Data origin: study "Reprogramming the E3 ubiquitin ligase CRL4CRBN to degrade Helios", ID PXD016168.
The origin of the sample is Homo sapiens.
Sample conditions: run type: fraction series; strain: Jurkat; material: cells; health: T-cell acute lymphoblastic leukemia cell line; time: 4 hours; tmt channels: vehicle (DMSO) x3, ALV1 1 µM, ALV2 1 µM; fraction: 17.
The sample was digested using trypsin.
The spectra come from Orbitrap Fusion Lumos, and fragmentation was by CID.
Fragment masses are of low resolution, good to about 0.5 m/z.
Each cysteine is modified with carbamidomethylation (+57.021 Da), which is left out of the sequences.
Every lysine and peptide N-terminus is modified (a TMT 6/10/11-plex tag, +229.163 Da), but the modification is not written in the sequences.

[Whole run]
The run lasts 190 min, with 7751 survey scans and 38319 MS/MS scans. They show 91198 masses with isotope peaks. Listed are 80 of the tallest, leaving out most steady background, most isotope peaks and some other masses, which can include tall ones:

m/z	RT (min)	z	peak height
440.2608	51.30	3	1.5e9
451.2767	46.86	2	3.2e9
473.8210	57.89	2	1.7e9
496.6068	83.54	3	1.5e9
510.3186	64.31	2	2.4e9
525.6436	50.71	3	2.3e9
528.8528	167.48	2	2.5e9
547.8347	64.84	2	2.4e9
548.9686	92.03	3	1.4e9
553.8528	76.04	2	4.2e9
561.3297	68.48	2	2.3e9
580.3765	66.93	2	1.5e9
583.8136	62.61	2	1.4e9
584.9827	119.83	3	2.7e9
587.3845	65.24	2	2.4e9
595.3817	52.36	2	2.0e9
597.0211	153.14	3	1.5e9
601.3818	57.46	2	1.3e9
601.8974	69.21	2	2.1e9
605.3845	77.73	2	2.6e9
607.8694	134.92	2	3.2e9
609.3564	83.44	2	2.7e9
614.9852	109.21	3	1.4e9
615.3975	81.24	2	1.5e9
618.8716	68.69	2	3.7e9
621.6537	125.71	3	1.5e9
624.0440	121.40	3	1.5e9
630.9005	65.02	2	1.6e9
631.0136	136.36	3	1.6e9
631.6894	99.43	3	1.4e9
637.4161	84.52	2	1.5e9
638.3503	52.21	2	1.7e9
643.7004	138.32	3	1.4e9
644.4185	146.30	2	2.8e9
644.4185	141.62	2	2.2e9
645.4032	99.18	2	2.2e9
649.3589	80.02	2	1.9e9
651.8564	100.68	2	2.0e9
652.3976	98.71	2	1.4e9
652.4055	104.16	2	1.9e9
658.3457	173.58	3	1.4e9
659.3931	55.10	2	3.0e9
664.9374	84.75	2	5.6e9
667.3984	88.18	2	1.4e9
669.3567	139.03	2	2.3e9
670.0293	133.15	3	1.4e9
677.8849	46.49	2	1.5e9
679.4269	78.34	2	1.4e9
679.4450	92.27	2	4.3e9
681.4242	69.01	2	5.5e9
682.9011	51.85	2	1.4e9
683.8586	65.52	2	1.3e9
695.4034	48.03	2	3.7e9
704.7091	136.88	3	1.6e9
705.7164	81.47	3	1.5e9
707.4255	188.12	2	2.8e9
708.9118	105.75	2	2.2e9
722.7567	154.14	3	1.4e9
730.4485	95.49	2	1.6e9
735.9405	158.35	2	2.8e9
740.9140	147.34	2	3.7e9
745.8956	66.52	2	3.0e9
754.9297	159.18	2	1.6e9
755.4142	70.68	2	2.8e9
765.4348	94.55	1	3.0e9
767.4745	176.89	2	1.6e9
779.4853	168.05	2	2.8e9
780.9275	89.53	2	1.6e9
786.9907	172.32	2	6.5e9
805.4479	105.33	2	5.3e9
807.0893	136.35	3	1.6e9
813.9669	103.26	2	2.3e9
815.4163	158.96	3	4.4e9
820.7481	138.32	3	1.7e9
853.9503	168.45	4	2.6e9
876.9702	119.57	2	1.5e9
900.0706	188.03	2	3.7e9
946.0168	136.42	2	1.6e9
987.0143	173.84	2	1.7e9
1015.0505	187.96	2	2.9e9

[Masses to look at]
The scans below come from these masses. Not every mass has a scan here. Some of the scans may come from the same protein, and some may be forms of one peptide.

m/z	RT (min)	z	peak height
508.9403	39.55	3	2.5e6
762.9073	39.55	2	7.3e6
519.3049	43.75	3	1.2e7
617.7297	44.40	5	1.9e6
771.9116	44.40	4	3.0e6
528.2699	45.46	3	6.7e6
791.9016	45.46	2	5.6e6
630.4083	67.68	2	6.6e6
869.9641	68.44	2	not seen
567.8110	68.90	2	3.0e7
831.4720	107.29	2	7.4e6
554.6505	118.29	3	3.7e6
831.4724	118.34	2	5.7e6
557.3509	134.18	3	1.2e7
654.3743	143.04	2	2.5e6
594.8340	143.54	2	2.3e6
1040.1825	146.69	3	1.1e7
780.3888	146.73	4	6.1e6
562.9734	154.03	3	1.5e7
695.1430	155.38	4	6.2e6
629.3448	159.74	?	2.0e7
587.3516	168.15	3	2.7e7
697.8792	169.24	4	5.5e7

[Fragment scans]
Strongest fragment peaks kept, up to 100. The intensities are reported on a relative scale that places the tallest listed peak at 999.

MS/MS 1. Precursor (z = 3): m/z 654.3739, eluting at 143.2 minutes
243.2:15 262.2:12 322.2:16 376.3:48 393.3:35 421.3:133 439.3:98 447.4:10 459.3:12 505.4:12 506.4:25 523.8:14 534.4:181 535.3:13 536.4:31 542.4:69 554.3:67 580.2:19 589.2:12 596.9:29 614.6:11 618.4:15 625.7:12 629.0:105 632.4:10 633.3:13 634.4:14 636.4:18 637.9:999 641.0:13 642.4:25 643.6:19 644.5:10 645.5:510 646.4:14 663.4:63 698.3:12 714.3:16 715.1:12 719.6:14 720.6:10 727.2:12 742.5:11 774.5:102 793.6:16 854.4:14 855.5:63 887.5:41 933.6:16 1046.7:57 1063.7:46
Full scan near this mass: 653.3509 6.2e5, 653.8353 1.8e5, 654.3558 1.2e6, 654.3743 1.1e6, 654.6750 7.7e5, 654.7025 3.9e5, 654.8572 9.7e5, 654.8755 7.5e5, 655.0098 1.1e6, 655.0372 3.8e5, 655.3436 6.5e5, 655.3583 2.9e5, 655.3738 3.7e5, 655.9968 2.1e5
Fragment matches: none
Peptide candidates: unidentified

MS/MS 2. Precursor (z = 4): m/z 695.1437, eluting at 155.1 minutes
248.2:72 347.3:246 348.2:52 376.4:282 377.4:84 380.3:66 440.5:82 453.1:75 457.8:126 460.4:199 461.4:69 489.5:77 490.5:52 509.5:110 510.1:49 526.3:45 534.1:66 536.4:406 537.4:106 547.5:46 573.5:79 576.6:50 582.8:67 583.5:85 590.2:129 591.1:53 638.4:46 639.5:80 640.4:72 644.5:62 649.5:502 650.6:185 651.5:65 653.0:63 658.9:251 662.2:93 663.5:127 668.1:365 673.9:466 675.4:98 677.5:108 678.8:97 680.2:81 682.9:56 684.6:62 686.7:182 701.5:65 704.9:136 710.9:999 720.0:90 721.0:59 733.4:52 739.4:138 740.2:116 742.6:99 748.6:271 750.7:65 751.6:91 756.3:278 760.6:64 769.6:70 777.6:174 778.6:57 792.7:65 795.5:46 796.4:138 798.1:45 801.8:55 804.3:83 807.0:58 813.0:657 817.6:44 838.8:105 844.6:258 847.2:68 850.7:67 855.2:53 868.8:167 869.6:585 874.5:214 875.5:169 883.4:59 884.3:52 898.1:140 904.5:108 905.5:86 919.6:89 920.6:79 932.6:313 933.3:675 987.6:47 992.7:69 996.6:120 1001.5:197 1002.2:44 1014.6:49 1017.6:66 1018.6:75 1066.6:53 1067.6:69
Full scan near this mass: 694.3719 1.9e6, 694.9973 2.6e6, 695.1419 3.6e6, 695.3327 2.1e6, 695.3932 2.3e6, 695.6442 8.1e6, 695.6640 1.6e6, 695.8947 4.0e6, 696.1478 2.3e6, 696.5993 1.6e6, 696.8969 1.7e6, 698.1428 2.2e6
Fragment matches: none
Peptide candidates: unassigned

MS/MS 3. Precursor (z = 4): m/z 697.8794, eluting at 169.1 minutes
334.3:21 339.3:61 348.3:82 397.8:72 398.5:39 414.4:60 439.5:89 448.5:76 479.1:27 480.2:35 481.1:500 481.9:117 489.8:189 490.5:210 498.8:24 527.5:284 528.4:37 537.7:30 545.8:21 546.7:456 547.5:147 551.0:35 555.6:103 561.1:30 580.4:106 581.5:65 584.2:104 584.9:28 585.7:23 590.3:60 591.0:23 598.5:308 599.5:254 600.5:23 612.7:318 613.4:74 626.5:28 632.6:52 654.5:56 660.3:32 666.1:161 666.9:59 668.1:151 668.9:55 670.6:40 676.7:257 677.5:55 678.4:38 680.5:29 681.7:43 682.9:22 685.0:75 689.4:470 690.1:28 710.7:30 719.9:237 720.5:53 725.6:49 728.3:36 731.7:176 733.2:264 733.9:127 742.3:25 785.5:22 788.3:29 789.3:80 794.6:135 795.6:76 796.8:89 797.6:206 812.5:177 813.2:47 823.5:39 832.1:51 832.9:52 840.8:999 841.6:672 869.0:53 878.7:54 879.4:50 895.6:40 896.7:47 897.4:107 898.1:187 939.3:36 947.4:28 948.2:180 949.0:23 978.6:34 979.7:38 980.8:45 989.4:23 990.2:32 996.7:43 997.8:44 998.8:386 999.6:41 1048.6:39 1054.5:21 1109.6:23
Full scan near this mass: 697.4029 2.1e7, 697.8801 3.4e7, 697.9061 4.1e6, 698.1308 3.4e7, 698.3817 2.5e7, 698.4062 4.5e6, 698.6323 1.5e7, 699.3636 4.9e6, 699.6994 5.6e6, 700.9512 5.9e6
Fragment matches: 527.5 y9++ | 612.7 y11++ +GL | 676.7 y12++ +Q | 733.2 y13++ +L | 796.8 y14++ +Q | 840.8 y15++ +S | 897.4 y16++ +L | 414.4 b2 +AL | 794.6 b6 | 895.6 b7 +T | 996.7 b8 +T | 1109.6 b9 +L | 719.9 b12++ +SQL | 812.5 b14++ +QG | 580.4 b4-H2O | 598.5 y16+++ or b4 | 795.6 b6 isotope
Peptide candidates:
1) ALPSPVTTLSQLQGLPHFGEHSSR (prob. 99%)
Protein: DNA-directed DNA/RNA polymerase mu (POLM, Q9NP87)

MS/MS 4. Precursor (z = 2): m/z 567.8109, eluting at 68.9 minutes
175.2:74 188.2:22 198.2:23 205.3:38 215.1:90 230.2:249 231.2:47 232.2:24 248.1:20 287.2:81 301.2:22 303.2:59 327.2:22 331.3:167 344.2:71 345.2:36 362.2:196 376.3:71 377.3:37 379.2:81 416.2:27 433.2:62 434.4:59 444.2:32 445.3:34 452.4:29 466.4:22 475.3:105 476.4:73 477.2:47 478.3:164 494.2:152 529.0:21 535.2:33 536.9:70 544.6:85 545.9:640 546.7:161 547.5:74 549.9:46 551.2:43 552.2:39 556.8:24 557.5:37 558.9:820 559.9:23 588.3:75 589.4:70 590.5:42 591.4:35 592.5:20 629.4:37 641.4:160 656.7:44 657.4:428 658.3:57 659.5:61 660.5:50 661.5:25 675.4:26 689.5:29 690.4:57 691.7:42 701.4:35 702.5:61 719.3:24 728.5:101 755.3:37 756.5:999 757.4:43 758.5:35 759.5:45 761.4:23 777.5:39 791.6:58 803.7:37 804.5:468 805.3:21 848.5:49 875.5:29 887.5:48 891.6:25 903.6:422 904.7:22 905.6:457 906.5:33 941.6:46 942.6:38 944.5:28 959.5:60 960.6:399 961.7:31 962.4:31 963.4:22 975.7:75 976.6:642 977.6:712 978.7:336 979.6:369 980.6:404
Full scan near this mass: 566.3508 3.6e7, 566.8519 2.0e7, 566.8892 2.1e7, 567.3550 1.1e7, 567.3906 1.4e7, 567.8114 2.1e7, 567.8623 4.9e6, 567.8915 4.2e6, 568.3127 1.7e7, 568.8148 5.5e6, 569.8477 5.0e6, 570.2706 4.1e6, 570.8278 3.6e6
Fragment matches: 175.2 y1 +R | 232.2 y2 +G | 379.2 y3 +F | 478.3 y4 +V | 641.4 y5 +Y | 804.5 y6 +Y | 331.3 b1 +T | 494.2 b2 +Y | 657.4 b3 +Y | 756.5 b4 +V | 903.6 b5 +F | 960.6 b6 +G | 215.1 y2-NH3 | 362.2 y3-NH3 | 303.2 a1 | 466.4 a2 | 629.4 a3 | 728.5 a4 | 558.9 precursor-H2O++ | 658.3 b3 isotope | 757.4 b4 isotope | 805.3 y6 isotope | 904.7 b5 isotope | 961.7 b6 isotope
Peptide candidates:
1) TYYVFGR (prob. 99%)
Protein: Kinesin-like protein KIF14 (KIF14, Q15058)

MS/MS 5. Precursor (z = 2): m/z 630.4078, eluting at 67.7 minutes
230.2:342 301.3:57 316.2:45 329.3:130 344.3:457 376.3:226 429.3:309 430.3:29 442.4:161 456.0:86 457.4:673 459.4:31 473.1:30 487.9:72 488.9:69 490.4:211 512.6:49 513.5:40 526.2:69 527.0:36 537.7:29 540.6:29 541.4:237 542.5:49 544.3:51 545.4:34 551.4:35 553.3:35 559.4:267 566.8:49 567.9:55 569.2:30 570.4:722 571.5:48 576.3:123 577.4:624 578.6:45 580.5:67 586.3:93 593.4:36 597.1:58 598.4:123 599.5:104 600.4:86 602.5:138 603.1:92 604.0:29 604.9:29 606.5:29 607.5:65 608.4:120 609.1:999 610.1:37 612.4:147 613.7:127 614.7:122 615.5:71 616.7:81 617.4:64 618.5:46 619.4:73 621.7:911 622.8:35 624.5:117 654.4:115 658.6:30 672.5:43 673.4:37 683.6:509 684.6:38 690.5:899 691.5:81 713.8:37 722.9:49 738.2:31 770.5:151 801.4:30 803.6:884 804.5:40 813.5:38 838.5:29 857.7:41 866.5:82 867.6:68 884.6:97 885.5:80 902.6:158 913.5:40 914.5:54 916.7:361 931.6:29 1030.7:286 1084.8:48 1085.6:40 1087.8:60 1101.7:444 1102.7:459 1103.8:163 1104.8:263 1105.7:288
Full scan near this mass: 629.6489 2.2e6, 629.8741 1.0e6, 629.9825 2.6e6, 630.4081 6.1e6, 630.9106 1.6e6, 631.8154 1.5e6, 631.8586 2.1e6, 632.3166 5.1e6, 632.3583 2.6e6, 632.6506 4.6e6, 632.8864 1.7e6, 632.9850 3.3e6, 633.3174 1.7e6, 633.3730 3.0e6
Fragment matches: 376.3 y1 +K | 490.4 y2 +N | 577.4 y3 +S | 690.5 y4 +L | 803.6 y5 +I | 916.7 y6 +I | 344.3 b1 +N | 457.4 b2 +I | 570.4 b3 +I | 683.6 b4 +L | 770.5 b5 +S | 884.6 b6 +N | 559.4 y3-H2O | 672.5 y4-H2O | 553.3 b3-NH3 | 316.2 a1 | 429.3 a2 | 621.7 precursor-H2O++ | 571.5 b3 isotope | 578.6 y3 isotope | 684.6 b4 isotope | 691.5 y4 isotope | 804.5 y5 isotope
Peptide candidates:
1) NIILSNK (prob. 99%)
Protein: DNA ligase 4 (LIG4, P49917)

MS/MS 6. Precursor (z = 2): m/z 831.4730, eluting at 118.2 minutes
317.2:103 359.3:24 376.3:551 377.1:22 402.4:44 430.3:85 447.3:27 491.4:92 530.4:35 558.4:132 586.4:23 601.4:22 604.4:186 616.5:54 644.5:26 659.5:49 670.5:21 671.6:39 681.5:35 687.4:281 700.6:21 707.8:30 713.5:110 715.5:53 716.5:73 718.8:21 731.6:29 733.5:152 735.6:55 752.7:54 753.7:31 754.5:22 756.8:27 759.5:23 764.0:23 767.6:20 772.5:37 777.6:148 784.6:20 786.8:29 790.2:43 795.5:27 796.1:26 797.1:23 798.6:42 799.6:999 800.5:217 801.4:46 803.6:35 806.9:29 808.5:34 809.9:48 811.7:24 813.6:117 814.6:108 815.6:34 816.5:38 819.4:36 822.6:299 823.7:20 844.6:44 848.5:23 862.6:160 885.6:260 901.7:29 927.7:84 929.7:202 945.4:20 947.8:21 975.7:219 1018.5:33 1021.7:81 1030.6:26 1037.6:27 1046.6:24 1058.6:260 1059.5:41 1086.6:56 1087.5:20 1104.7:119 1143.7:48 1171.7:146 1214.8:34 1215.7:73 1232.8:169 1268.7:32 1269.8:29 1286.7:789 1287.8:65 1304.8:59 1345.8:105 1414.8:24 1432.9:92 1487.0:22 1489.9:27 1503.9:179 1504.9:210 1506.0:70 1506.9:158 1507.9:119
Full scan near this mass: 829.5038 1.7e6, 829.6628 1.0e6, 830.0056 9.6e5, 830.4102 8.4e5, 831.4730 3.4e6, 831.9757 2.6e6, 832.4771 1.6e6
Fragment matches: 376.3 y1 +K | 491.4 y2 +D | 604.4 y3 +L | 733.5 y4 +E | 862.6 y5 +Q(deam) | 975.7 y6 +I | 1104.7 y7 +E | 1232.8 y8 +Q | 1345.8 y9 +I | 317.2 b1 +S | 430.3 b2 +I | 558.4 b3 +Q | 687.4 b4 +E | 800.5 b5 +I | 929.7 b6 +Q(deam) | 1058.6 b7 +E | 1171.7 b8 +L | 1286.7 b9 +D | 359.3 y1-NH3 | 586.4 y3-H2O | 715.5 y4-H2O | 716.5 y4-NH3 | 844.6 y5-H2O | 1086.6 y7-H2O | 1214.8 y8-H2O | 1215.7 y8-NH3 | 670.5 b4-NH3 | 1268.7 b9-H2O | 402.4 a2 | 530.4 a3 | 659.5 a4 | 772.5 a5 | 1030.6 a7 | 1143.7 a8 | 822.6 precursor-H2O++ | 801.4 b5 isotope | 1059.5 b7 isotope | 1087.5 y7-H2O isotope | 1287.8 b9 isotope
Peptide candidates:
1) SIQEIQ(deam)ELDK (prob. 99%)
Protein: Rho GDP-dissociation inhibitor 1 (ARHGDIA, P52565)

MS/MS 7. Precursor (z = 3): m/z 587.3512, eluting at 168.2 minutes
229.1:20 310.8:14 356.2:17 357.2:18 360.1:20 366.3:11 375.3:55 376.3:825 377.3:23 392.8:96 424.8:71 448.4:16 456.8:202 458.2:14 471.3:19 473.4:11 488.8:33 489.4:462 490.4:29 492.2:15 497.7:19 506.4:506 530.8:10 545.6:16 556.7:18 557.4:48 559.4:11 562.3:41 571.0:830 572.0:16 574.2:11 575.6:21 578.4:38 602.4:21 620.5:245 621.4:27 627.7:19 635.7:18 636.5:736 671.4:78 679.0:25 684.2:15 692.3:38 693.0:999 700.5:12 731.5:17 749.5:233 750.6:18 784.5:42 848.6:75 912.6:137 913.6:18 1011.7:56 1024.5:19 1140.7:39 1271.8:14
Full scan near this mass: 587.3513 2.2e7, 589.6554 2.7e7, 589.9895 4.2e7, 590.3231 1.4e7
Fragment matches: 376.3 y1 +K | 489.4 y2 +I | 620.5 y3 +M | 749.5 y4 +E | 375.3 y4++ | 848.6 y5 +V | 424.8 y5++ | 488.8 y6++ +Q | 557.4 b3 +DIV | 671.4 b4 +N | 784.5 b5 +L | 392.8 b5++ | 912.6 b6 +Q | 456.8 b6++ | 1011.7 b7 +V | 506.4 b7++ | 1140.7 b8 +E | 571.0 b8++ | 1271.8 b9 +M | 636.5 b9++ | 693.0 b10++ +I | 377.3 y1 isotope | 490.4 y2 isotope | 621.4 y3 isotope | 750.6 y4 isotope | 913.6 b6 isotope
Peptide candidates:
1) DIVNLQVEMIK (prob. 99%)
Protein: Protein NEDD1 (NEDD1, Q8NHV4)

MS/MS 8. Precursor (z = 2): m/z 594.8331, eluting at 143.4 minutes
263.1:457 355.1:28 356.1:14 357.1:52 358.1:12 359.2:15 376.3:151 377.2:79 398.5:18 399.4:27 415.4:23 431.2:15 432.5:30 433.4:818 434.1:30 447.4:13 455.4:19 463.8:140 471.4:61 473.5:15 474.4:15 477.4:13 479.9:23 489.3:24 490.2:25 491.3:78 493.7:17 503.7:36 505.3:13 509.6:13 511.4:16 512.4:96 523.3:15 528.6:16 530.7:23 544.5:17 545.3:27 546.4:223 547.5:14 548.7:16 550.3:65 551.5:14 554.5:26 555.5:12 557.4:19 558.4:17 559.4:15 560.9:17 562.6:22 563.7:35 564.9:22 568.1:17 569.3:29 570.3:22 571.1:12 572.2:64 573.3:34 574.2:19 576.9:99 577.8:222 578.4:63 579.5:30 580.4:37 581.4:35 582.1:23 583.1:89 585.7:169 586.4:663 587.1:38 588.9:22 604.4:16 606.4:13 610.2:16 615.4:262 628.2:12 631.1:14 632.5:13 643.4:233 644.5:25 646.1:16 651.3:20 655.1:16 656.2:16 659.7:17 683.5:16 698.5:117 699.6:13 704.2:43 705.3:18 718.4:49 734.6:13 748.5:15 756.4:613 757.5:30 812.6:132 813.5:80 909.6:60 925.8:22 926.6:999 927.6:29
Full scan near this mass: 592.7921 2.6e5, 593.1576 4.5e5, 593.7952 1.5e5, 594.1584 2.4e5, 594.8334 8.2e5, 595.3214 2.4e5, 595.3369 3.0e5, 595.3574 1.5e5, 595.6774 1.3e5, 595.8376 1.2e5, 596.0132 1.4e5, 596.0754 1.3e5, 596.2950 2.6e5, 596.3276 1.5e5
Fragment matches: 263.1 y2 +PF | 377.2 y3 +N | 491.3 y4 +N | 718.4 y6 +NI | 471.4 b2 +QI | 698.5 b4 +NI | 812.6 b5 +N | 926.6 b6 +N | 909.6 b6-NH3 | 585.7 precursor-H2O++ | 699.6 b4 isotope | 813.5 b5 isotope | 927.6 b6 isotope
Peptide candidates:
1) QININNPF (prob. 99%)
Protein: Cleavage and polyadenylation specificity factor subunit 3 (CPSF3, Q9UKF6)

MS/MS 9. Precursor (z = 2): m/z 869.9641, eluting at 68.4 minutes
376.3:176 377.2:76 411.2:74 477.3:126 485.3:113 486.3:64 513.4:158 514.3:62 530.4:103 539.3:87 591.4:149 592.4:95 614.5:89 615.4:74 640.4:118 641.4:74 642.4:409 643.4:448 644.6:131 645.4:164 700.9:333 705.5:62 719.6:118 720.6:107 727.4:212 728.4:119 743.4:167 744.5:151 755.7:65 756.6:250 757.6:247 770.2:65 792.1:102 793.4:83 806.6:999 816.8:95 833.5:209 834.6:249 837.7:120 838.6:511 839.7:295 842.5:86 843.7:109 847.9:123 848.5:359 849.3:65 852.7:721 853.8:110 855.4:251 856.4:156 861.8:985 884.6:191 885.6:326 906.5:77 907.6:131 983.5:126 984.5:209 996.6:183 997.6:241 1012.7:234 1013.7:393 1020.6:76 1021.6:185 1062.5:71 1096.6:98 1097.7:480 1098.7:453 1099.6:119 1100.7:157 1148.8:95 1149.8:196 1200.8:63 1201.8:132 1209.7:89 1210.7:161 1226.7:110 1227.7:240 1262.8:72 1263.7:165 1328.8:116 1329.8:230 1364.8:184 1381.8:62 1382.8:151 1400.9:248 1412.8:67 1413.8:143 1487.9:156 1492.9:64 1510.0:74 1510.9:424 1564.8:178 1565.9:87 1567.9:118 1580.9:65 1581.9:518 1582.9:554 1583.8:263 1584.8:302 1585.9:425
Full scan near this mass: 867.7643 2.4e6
Fragment matches: 376.3 y1 +K | 477.3 y2 +T | 591.4 y3 +N | 719.6 y4 +Q | 833.5 y5 +N | 996.6 y6 +Y | 1097.7 y7 +T | 1226.7 y8 +E | 1412.8 y9 +W | 513.4 b2 +PW | 642.4 b3 +E | 743.4 b4 +T | 906.5 b5 +Y | 1020.6 b6 +N | 1262.8 b8 +QN | 485.3 a2 | 614.5 a3 | 861.8 precursor-NH3++ | 514.3 b2 isotope
Peptide candidates:
1) PWETYNQNTK (prob. 99%)
Protein: Kinesin-like protein KIF14 (KIF14, Q15058)

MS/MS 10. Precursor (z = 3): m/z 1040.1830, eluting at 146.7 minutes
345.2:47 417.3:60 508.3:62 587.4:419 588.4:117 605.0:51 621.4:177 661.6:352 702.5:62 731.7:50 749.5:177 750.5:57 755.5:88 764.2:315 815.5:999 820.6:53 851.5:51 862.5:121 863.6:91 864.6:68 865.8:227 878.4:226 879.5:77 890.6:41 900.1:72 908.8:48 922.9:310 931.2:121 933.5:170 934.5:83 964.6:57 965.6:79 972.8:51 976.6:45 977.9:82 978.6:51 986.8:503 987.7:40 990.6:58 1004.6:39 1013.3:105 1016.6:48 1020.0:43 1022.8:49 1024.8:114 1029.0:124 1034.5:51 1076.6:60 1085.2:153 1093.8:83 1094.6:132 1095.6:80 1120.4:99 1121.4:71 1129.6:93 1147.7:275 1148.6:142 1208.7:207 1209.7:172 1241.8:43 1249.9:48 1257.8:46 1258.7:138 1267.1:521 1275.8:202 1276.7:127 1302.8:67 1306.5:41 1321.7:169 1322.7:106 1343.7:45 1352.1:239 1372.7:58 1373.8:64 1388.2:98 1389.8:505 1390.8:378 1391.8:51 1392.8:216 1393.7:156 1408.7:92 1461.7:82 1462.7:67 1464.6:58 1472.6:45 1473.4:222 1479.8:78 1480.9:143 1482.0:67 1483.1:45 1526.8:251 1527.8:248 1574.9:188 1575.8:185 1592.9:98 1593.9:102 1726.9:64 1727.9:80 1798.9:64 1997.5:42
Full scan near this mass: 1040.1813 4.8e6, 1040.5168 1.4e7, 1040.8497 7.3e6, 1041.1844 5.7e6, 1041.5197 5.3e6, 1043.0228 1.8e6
Fragment matches: 417.3 y3 +LER | 587.4 y5 +AV | 702.5 y6 +D | 862.5 y7 +C | 933.5 y8 +A | 1034.5 y9 +T | 1147.7 y10 +I | 1275.8 y11 +Q | 1389.8 y12 +N | 1526.8 y13 +H | 764.2 y13++ | 820.6 y14++ +L | 1726.9 y15 +S | 1013.3 y18++ +NIA | 1249.9 y22++ | 1306.5 y23++ +I | 345.2 b1 +D | 508.3 b2 +Y | 621.4 b3 +I | 749.5 b4 +Q | 878.4 b5 +E | 965.6 b6 +S | 1094.6 b7 +E | 1208.7 b8 +N | 1321.7 b9 +I | 661.6 b9++ | 1392.8 b10 +A | 1479.8 b11 +S | 1592.9 b12 +L | 865.8 b13++ +H | 922.9 b14++ +N | 986.8 b15++ +Q | 1093.8 b17++ +IT | 1267.1 b20++ +ACD | 1352.1 b22++ +AV | 1016.6 y9-H2O | 1258.7 y11-NH3 | 1372.7 y12-NH3 | 890.6 y16-H2O++ | 1076.6 b7-H2O | 1461.7 b11-H2O | 1574.9 b12-H2O | 588.4 y5 isotope | 750.5 b4 isotope | 879.5 b5 isotope | 934.5 y8 isotope | 1095.6 b7 isotope | 1148.6 y10 isotope | 1209.7 b8 isotope | 1276.7 y11 isotope | 1322.7 b9 isotope | 1390.8 y12 isotope | 1393.7 b10 isotope | 1527.8 y13 isotope | 1575.8 b12-H2O isotope | 1593.9 b12 isotope | 1727.9 y15 isotope
Peptide candidates:
1) DYIQESENIASLHNQITACDAVLER (prob. 99%)
Protein: Vacuolar protein sorting-associated protein 52 homolog (VPS52, Q8N1B4)

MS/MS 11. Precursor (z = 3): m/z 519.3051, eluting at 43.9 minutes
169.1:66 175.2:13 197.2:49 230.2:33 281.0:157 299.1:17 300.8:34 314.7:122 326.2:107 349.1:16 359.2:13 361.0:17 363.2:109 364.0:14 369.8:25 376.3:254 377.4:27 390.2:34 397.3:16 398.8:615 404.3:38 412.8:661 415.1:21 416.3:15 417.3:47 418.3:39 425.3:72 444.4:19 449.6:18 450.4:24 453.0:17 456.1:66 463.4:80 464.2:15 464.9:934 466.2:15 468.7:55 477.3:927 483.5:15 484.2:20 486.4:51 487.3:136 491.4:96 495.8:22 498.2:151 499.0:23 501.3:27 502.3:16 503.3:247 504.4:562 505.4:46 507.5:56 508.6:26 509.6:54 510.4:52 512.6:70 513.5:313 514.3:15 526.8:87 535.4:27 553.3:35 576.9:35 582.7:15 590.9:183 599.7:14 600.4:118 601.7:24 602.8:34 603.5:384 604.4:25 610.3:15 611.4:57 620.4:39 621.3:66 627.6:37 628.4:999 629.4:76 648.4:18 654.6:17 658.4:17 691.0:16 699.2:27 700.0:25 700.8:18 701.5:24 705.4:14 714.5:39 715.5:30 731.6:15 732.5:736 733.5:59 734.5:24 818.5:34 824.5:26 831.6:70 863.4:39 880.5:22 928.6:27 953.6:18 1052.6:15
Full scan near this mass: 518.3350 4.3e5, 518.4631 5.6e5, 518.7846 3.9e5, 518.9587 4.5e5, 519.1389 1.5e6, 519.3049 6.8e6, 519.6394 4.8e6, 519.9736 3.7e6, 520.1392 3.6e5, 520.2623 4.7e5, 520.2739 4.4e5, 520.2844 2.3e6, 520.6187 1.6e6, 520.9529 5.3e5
Fragment matches: 376.3 y1 +K | 504.4 y2 +Q | 603.5 y3 +V | 732.5 y4 +E | 831.6 y5 +V | 928.6 y6 +P | 464.9 y6++ | 491.4 b2 +FN | 628.4 b3 +H | 314.7 b3++ | 363.2 b4++ +P | 824.5 b5 +V | 412.8 b5++ | 477.3 b6++ +E | 1052.6 b7 +V | 526.8 b7++ | 486.4 y2-H2O | 487.3 y2-NH3 | 714.5 y4-H2O | 611.4 b3-NH3 | 463.4 a2 | 600.4 a3 | 513.5 precursor-H2O+++ | 505.4 y2 isotope | 604.4 y3 isotope | 629.4 b3 isotope | 733.5 y4 isotope
Peptide candidates:
1) FNHPVEVQK (prob. 99%)
Protein: Kinesin-like protein KIF14 (KIF14, Q15058)

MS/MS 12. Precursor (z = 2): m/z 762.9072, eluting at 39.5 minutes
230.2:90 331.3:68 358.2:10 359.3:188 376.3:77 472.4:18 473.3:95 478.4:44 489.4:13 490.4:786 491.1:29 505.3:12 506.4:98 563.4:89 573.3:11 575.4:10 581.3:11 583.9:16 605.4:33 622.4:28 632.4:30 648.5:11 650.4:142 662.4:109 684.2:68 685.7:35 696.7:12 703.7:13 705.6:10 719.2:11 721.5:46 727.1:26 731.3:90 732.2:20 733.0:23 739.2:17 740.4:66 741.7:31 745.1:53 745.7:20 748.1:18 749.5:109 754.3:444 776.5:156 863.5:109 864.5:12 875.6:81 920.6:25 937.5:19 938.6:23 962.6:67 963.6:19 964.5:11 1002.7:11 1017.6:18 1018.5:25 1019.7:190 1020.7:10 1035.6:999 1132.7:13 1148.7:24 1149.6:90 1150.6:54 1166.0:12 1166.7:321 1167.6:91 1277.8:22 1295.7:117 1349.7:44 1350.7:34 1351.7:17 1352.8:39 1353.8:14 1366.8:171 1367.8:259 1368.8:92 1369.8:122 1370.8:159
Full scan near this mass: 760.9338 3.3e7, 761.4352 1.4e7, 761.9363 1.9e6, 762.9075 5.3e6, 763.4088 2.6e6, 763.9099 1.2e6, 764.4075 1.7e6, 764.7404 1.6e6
Fragment matches: 376.3 y1 +K | 490.4 y2 +N | 605.4 y3 +D | 662.4 y4 +G | 776.5 y5 +N | 875.6 y6 +V | 962.6 y7 +S | 1019.7 y8 +G | 1166.7 y9 +F | 359.3 b1 +E | 506.4 b2 +F | 563.4 b3 +G | 650.4 b4 +S | 749.5 b5 +V | 863.5 b6 +N | 920.6 b7 +G | 1035.6 b8 +D | 1149.6 b9 +N | 473.3 y2-NH3 | 1148.7 y9-H2O | 632.4 b4-H2O | 1018.5 b8-NH3 | 331.3 a1 | 478.4 a2 | 622.4 a4 | 721.5 a5 | 754.3 precursor-H2O++ | 864.5 b6 isotope | 963.6 y7 isotope | 1020.7 y8 isotope | 1150.6 b9 isotope | 1167.6 y9 isotope
Peptide candidates:
1) EFGSVNGDNK (prob. 99%)
Protein: Kinesin light chain 2 (KLC2, Q9H0B6)

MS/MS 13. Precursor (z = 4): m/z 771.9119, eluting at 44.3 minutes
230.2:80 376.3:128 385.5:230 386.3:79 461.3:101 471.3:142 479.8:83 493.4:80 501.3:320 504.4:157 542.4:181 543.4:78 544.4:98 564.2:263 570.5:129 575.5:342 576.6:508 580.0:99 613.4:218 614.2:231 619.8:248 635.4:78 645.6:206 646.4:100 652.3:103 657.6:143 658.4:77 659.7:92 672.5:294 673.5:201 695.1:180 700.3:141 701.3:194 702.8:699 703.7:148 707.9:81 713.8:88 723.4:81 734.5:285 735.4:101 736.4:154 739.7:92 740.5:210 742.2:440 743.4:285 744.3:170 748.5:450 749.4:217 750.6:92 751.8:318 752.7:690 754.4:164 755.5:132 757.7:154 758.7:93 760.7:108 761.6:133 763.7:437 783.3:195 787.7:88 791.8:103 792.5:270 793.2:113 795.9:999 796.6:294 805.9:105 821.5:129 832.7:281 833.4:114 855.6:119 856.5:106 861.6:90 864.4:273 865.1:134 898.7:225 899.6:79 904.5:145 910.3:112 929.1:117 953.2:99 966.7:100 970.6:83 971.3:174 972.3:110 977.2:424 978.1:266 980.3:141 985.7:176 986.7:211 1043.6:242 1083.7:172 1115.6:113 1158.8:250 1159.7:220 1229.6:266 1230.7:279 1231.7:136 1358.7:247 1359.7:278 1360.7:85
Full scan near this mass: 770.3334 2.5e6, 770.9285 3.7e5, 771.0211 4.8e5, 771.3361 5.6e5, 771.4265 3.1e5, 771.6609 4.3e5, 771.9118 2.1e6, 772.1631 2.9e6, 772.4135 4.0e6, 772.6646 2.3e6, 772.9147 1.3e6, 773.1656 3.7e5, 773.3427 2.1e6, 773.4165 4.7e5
Fragment matches: 376.3 y1 +K | 504.4 y2 +Q | 575.5 y3 +A | 672.5 y4 +P | 385.5 y5++ +P | 645.6 y7++ +YK | 702.8 y8++ +N | 795.9 y10++ +SV | 864.4 y11++ +H | 576.6 y11+++ | 471.3 b2 +QI | 542.4 b3 +A | 613.4 b4 +A | 742.2 b5 +E | 985.7 b7 +NE | 1229.6 b9 +ED | 1358.7 b10 +E | 748.5 b11++ +H | 791.8 b12++ +S | 898.7 b14++ +VN | 980.3 b15++ +Y | 1158.8 b16++ +K | 977.2 y13-H2O++ | 543.4 b3 isotope
Peptide candidates:
1) QIAAENEEDEHSVNYKPPAQK (prob. 99%)
Protein: Rho GDP-dissociation inhibitor 1 (ARHGDIA, P52565)

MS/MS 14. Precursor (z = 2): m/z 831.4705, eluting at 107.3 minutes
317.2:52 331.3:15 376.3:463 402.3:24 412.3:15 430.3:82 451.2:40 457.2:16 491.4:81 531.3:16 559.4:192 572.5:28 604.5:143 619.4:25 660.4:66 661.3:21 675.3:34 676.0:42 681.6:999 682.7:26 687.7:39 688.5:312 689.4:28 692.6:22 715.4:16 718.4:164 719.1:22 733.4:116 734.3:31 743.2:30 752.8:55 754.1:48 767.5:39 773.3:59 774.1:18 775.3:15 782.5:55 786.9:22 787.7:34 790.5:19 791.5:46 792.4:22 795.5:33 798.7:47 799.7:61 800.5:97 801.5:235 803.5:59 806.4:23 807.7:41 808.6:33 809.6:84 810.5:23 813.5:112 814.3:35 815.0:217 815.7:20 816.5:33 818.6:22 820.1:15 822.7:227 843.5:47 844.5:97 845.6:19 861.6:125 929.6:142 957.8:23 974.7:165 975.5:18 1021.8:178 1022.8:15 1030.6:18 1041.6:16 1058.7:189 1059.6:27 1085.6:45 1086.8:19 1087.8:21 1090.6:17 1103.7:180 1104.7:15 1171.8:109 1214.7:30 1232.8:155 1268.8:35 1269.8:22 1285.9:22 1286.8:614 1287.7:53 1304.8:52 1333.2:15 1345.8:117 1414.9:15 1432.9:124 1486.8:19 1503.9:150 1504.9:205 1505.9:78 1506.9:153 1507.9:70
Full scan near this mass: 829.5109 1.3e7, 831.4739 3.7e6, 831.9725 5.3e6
Same precursor as scan 6, but 11 min earlier. A modification may sit on another residue here, which would move the fragments between the two sites. The peaks in common include that scan's b8, b9, y1, y2, y3, y4, y8 and y9.
Fragment matches: 376.3 y1 +K | 491.4 y2 +D | 604.5 y3 +L | 733.4 y4 +E | 861.6 y5 +Q | 974.7 y6 +I | 1103.7 y7 +E | 1232.8 y8 +Q(deam) | 1345.8 y9 +I | 317.2 b1 +S | 430.3 b2 +I | 559.4 b3 +Q(deam) | 688.5 b4 +E | 801.5 b5 +I | 929.6 b6 +Q | 1058.7 b7 +E | 1171.8 b8 +L | 1286.8 b9 +D | 843.5 y5-H2O | 844.5 y5-NH3 | 1085.6 y7-H2O | 1214.7 y8-H2O | 1268.8 b9-H2O | 402.3 a2 | 660.4 a4 | 822.7 precursor-H2O++ | 689.4 b4 isotope | 734.3 y4 isotope | 845.6 y5-NH3 isotope | 975.5 y6 isotope | 1059.6 b7 isotope | 1104.7 y7 isotope | 1287.7 b9 isotope
Peptide candidates:
1) SIQ(deam)EIQELDK (prob. 99%)
Protein: Rho GDP-dissociation inhibitor 1 (ARHGDIA, P52565)

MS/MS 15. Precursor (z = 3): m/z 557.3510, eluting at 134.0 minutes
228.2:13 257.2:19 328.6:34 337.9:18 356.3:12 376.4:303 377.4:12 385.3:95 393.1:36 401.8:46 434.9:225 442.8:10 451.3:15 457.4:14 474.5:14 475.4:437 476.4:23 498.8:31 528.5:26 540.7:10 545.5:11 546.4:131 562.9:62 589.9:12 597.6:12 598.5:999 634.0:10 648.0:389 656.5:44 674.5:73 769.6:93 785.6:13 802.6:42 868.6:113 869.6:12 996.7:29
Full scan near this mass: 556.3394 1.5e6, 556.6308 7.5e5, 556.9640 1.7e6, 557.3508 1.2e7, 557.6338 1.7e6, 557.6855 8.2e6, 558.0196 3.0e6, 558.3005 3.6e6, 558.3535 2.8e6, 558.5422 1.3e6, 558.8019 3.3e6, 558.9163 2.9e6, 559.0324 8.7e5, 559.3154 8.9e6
Fragment matches: 376.4 y1 +K | 475.4 y2 +V | 546.4 y3 +A | 674.5 y4 +Q | 802.6 y5 +Q | 401.8 y5++ | 769.6 b5 | 385.3 b5++ | 868.6 b6 +V | 434.9 b6++ | 996.7 b7 +Q | 598.5 b9++ +QA | 648.0 b10++ +V | 377.4 y1 isotope | 476.4 y2 isotope | 869.6 b6 isotope
Peptide candidates:
1) NAIQIVQQAVK (prob. 99%)
Protein: Kinesin-like protein KIF14 (KIF14, Q15058)

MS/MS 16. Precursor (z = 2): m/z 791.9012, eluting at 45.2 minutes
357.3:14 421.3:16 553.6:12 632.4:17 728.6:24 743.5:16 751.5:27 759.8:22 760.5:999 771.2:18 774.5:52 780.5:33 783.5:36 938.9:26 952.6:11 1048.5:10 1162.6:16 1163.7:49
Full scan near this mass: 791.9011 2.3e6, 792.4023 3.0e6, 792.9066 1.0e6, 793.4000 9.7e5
Fragment matches: 421.3 y3 +VM(ox)R | 751.5 y6 +SQD | 632.4 b4
Peptide candidates:
1) SSVESLSQDVM(ox)R (prob. 90%)
Protein: Vacuolar protein sorting-associated protein 52 homolog (VPS52, Q8N1B4)

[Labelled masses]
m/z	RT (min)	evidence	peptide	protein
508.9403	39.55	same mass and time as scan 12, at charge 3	EFGSVNGDNK	KLC2
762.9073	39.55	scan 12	EFGSVNGDNK	KLC2
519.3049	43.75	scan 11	FNHPVEVQK	KIF14
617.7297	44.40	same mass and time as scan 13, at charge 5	QIAAENEEDEHSVNYKPPAQK	ARHGDIA
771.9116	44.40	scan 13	QIAAENEEDEHSVNYKPPAQK	ARHGDIA
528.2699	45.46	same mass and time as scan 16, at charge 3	SSVESLSQDVM(ox)R	VPS52
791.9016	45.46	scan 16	SSVESLSQDVM(ox)R	VPS52
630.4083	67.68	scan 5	NIILSNK	LIG4
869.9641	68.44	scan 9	PWETYNQNTK	KIF14
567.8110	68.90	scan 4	TYYVFGR	KIF14
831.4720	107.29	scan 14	SIQ(deam)EIQELDK	ARHGDIA
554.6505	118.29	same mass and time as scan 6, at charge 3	SIQEIQ(deam)ELDK	ARHGDIA
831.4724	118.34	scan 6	SIQEIQ(deam)ELDK	ARHGDIA
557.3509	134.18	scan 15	NAIQIVQQAVK	KIF14
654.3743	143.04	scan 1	no label	-
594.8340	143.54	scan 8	QININNPF	CPSF3
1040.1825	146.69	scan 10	DYIQESENIASLHNQITACDAVLER	VPS52
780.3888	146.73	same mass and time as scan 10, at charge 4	DYIQESENIASLHNQITACDAVLER	VPS52
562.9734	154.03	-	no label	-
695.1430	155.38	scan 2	no label	-
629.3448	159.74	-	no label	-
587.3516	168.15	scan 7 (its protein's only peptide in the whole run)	DIVNLQVEMIK	NEDD1 (rests on one peptide)
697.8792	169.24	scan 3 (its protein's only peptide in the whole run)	ALPSPVTTLSQLQGLPHFGEHSSR	POLM (rests on one peptide)

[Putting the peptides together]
- Scans 4, 9, 11 and 15: 4 peptides of Kinesin-like protein KIF14 (KIF14, Q15058). These scans cover residues 898-906, 1106-1112, 1373-1383 and 1593-1602 of its 1648 residues.
- Scans 6, 13 and 14: 2 peptides of Rho GDP-dissociation inhibitor 1 (ARHGDIA, P52565). These scans cover residues 13-43 of its 204 residues.
- Scans 10 and 16: 2 peptides of Vacuolar protein sorting-associated protein 52 homolog (VPS52, Q8N1B4). These scans cover residues 101-125 and 651-662 of its 723 residues.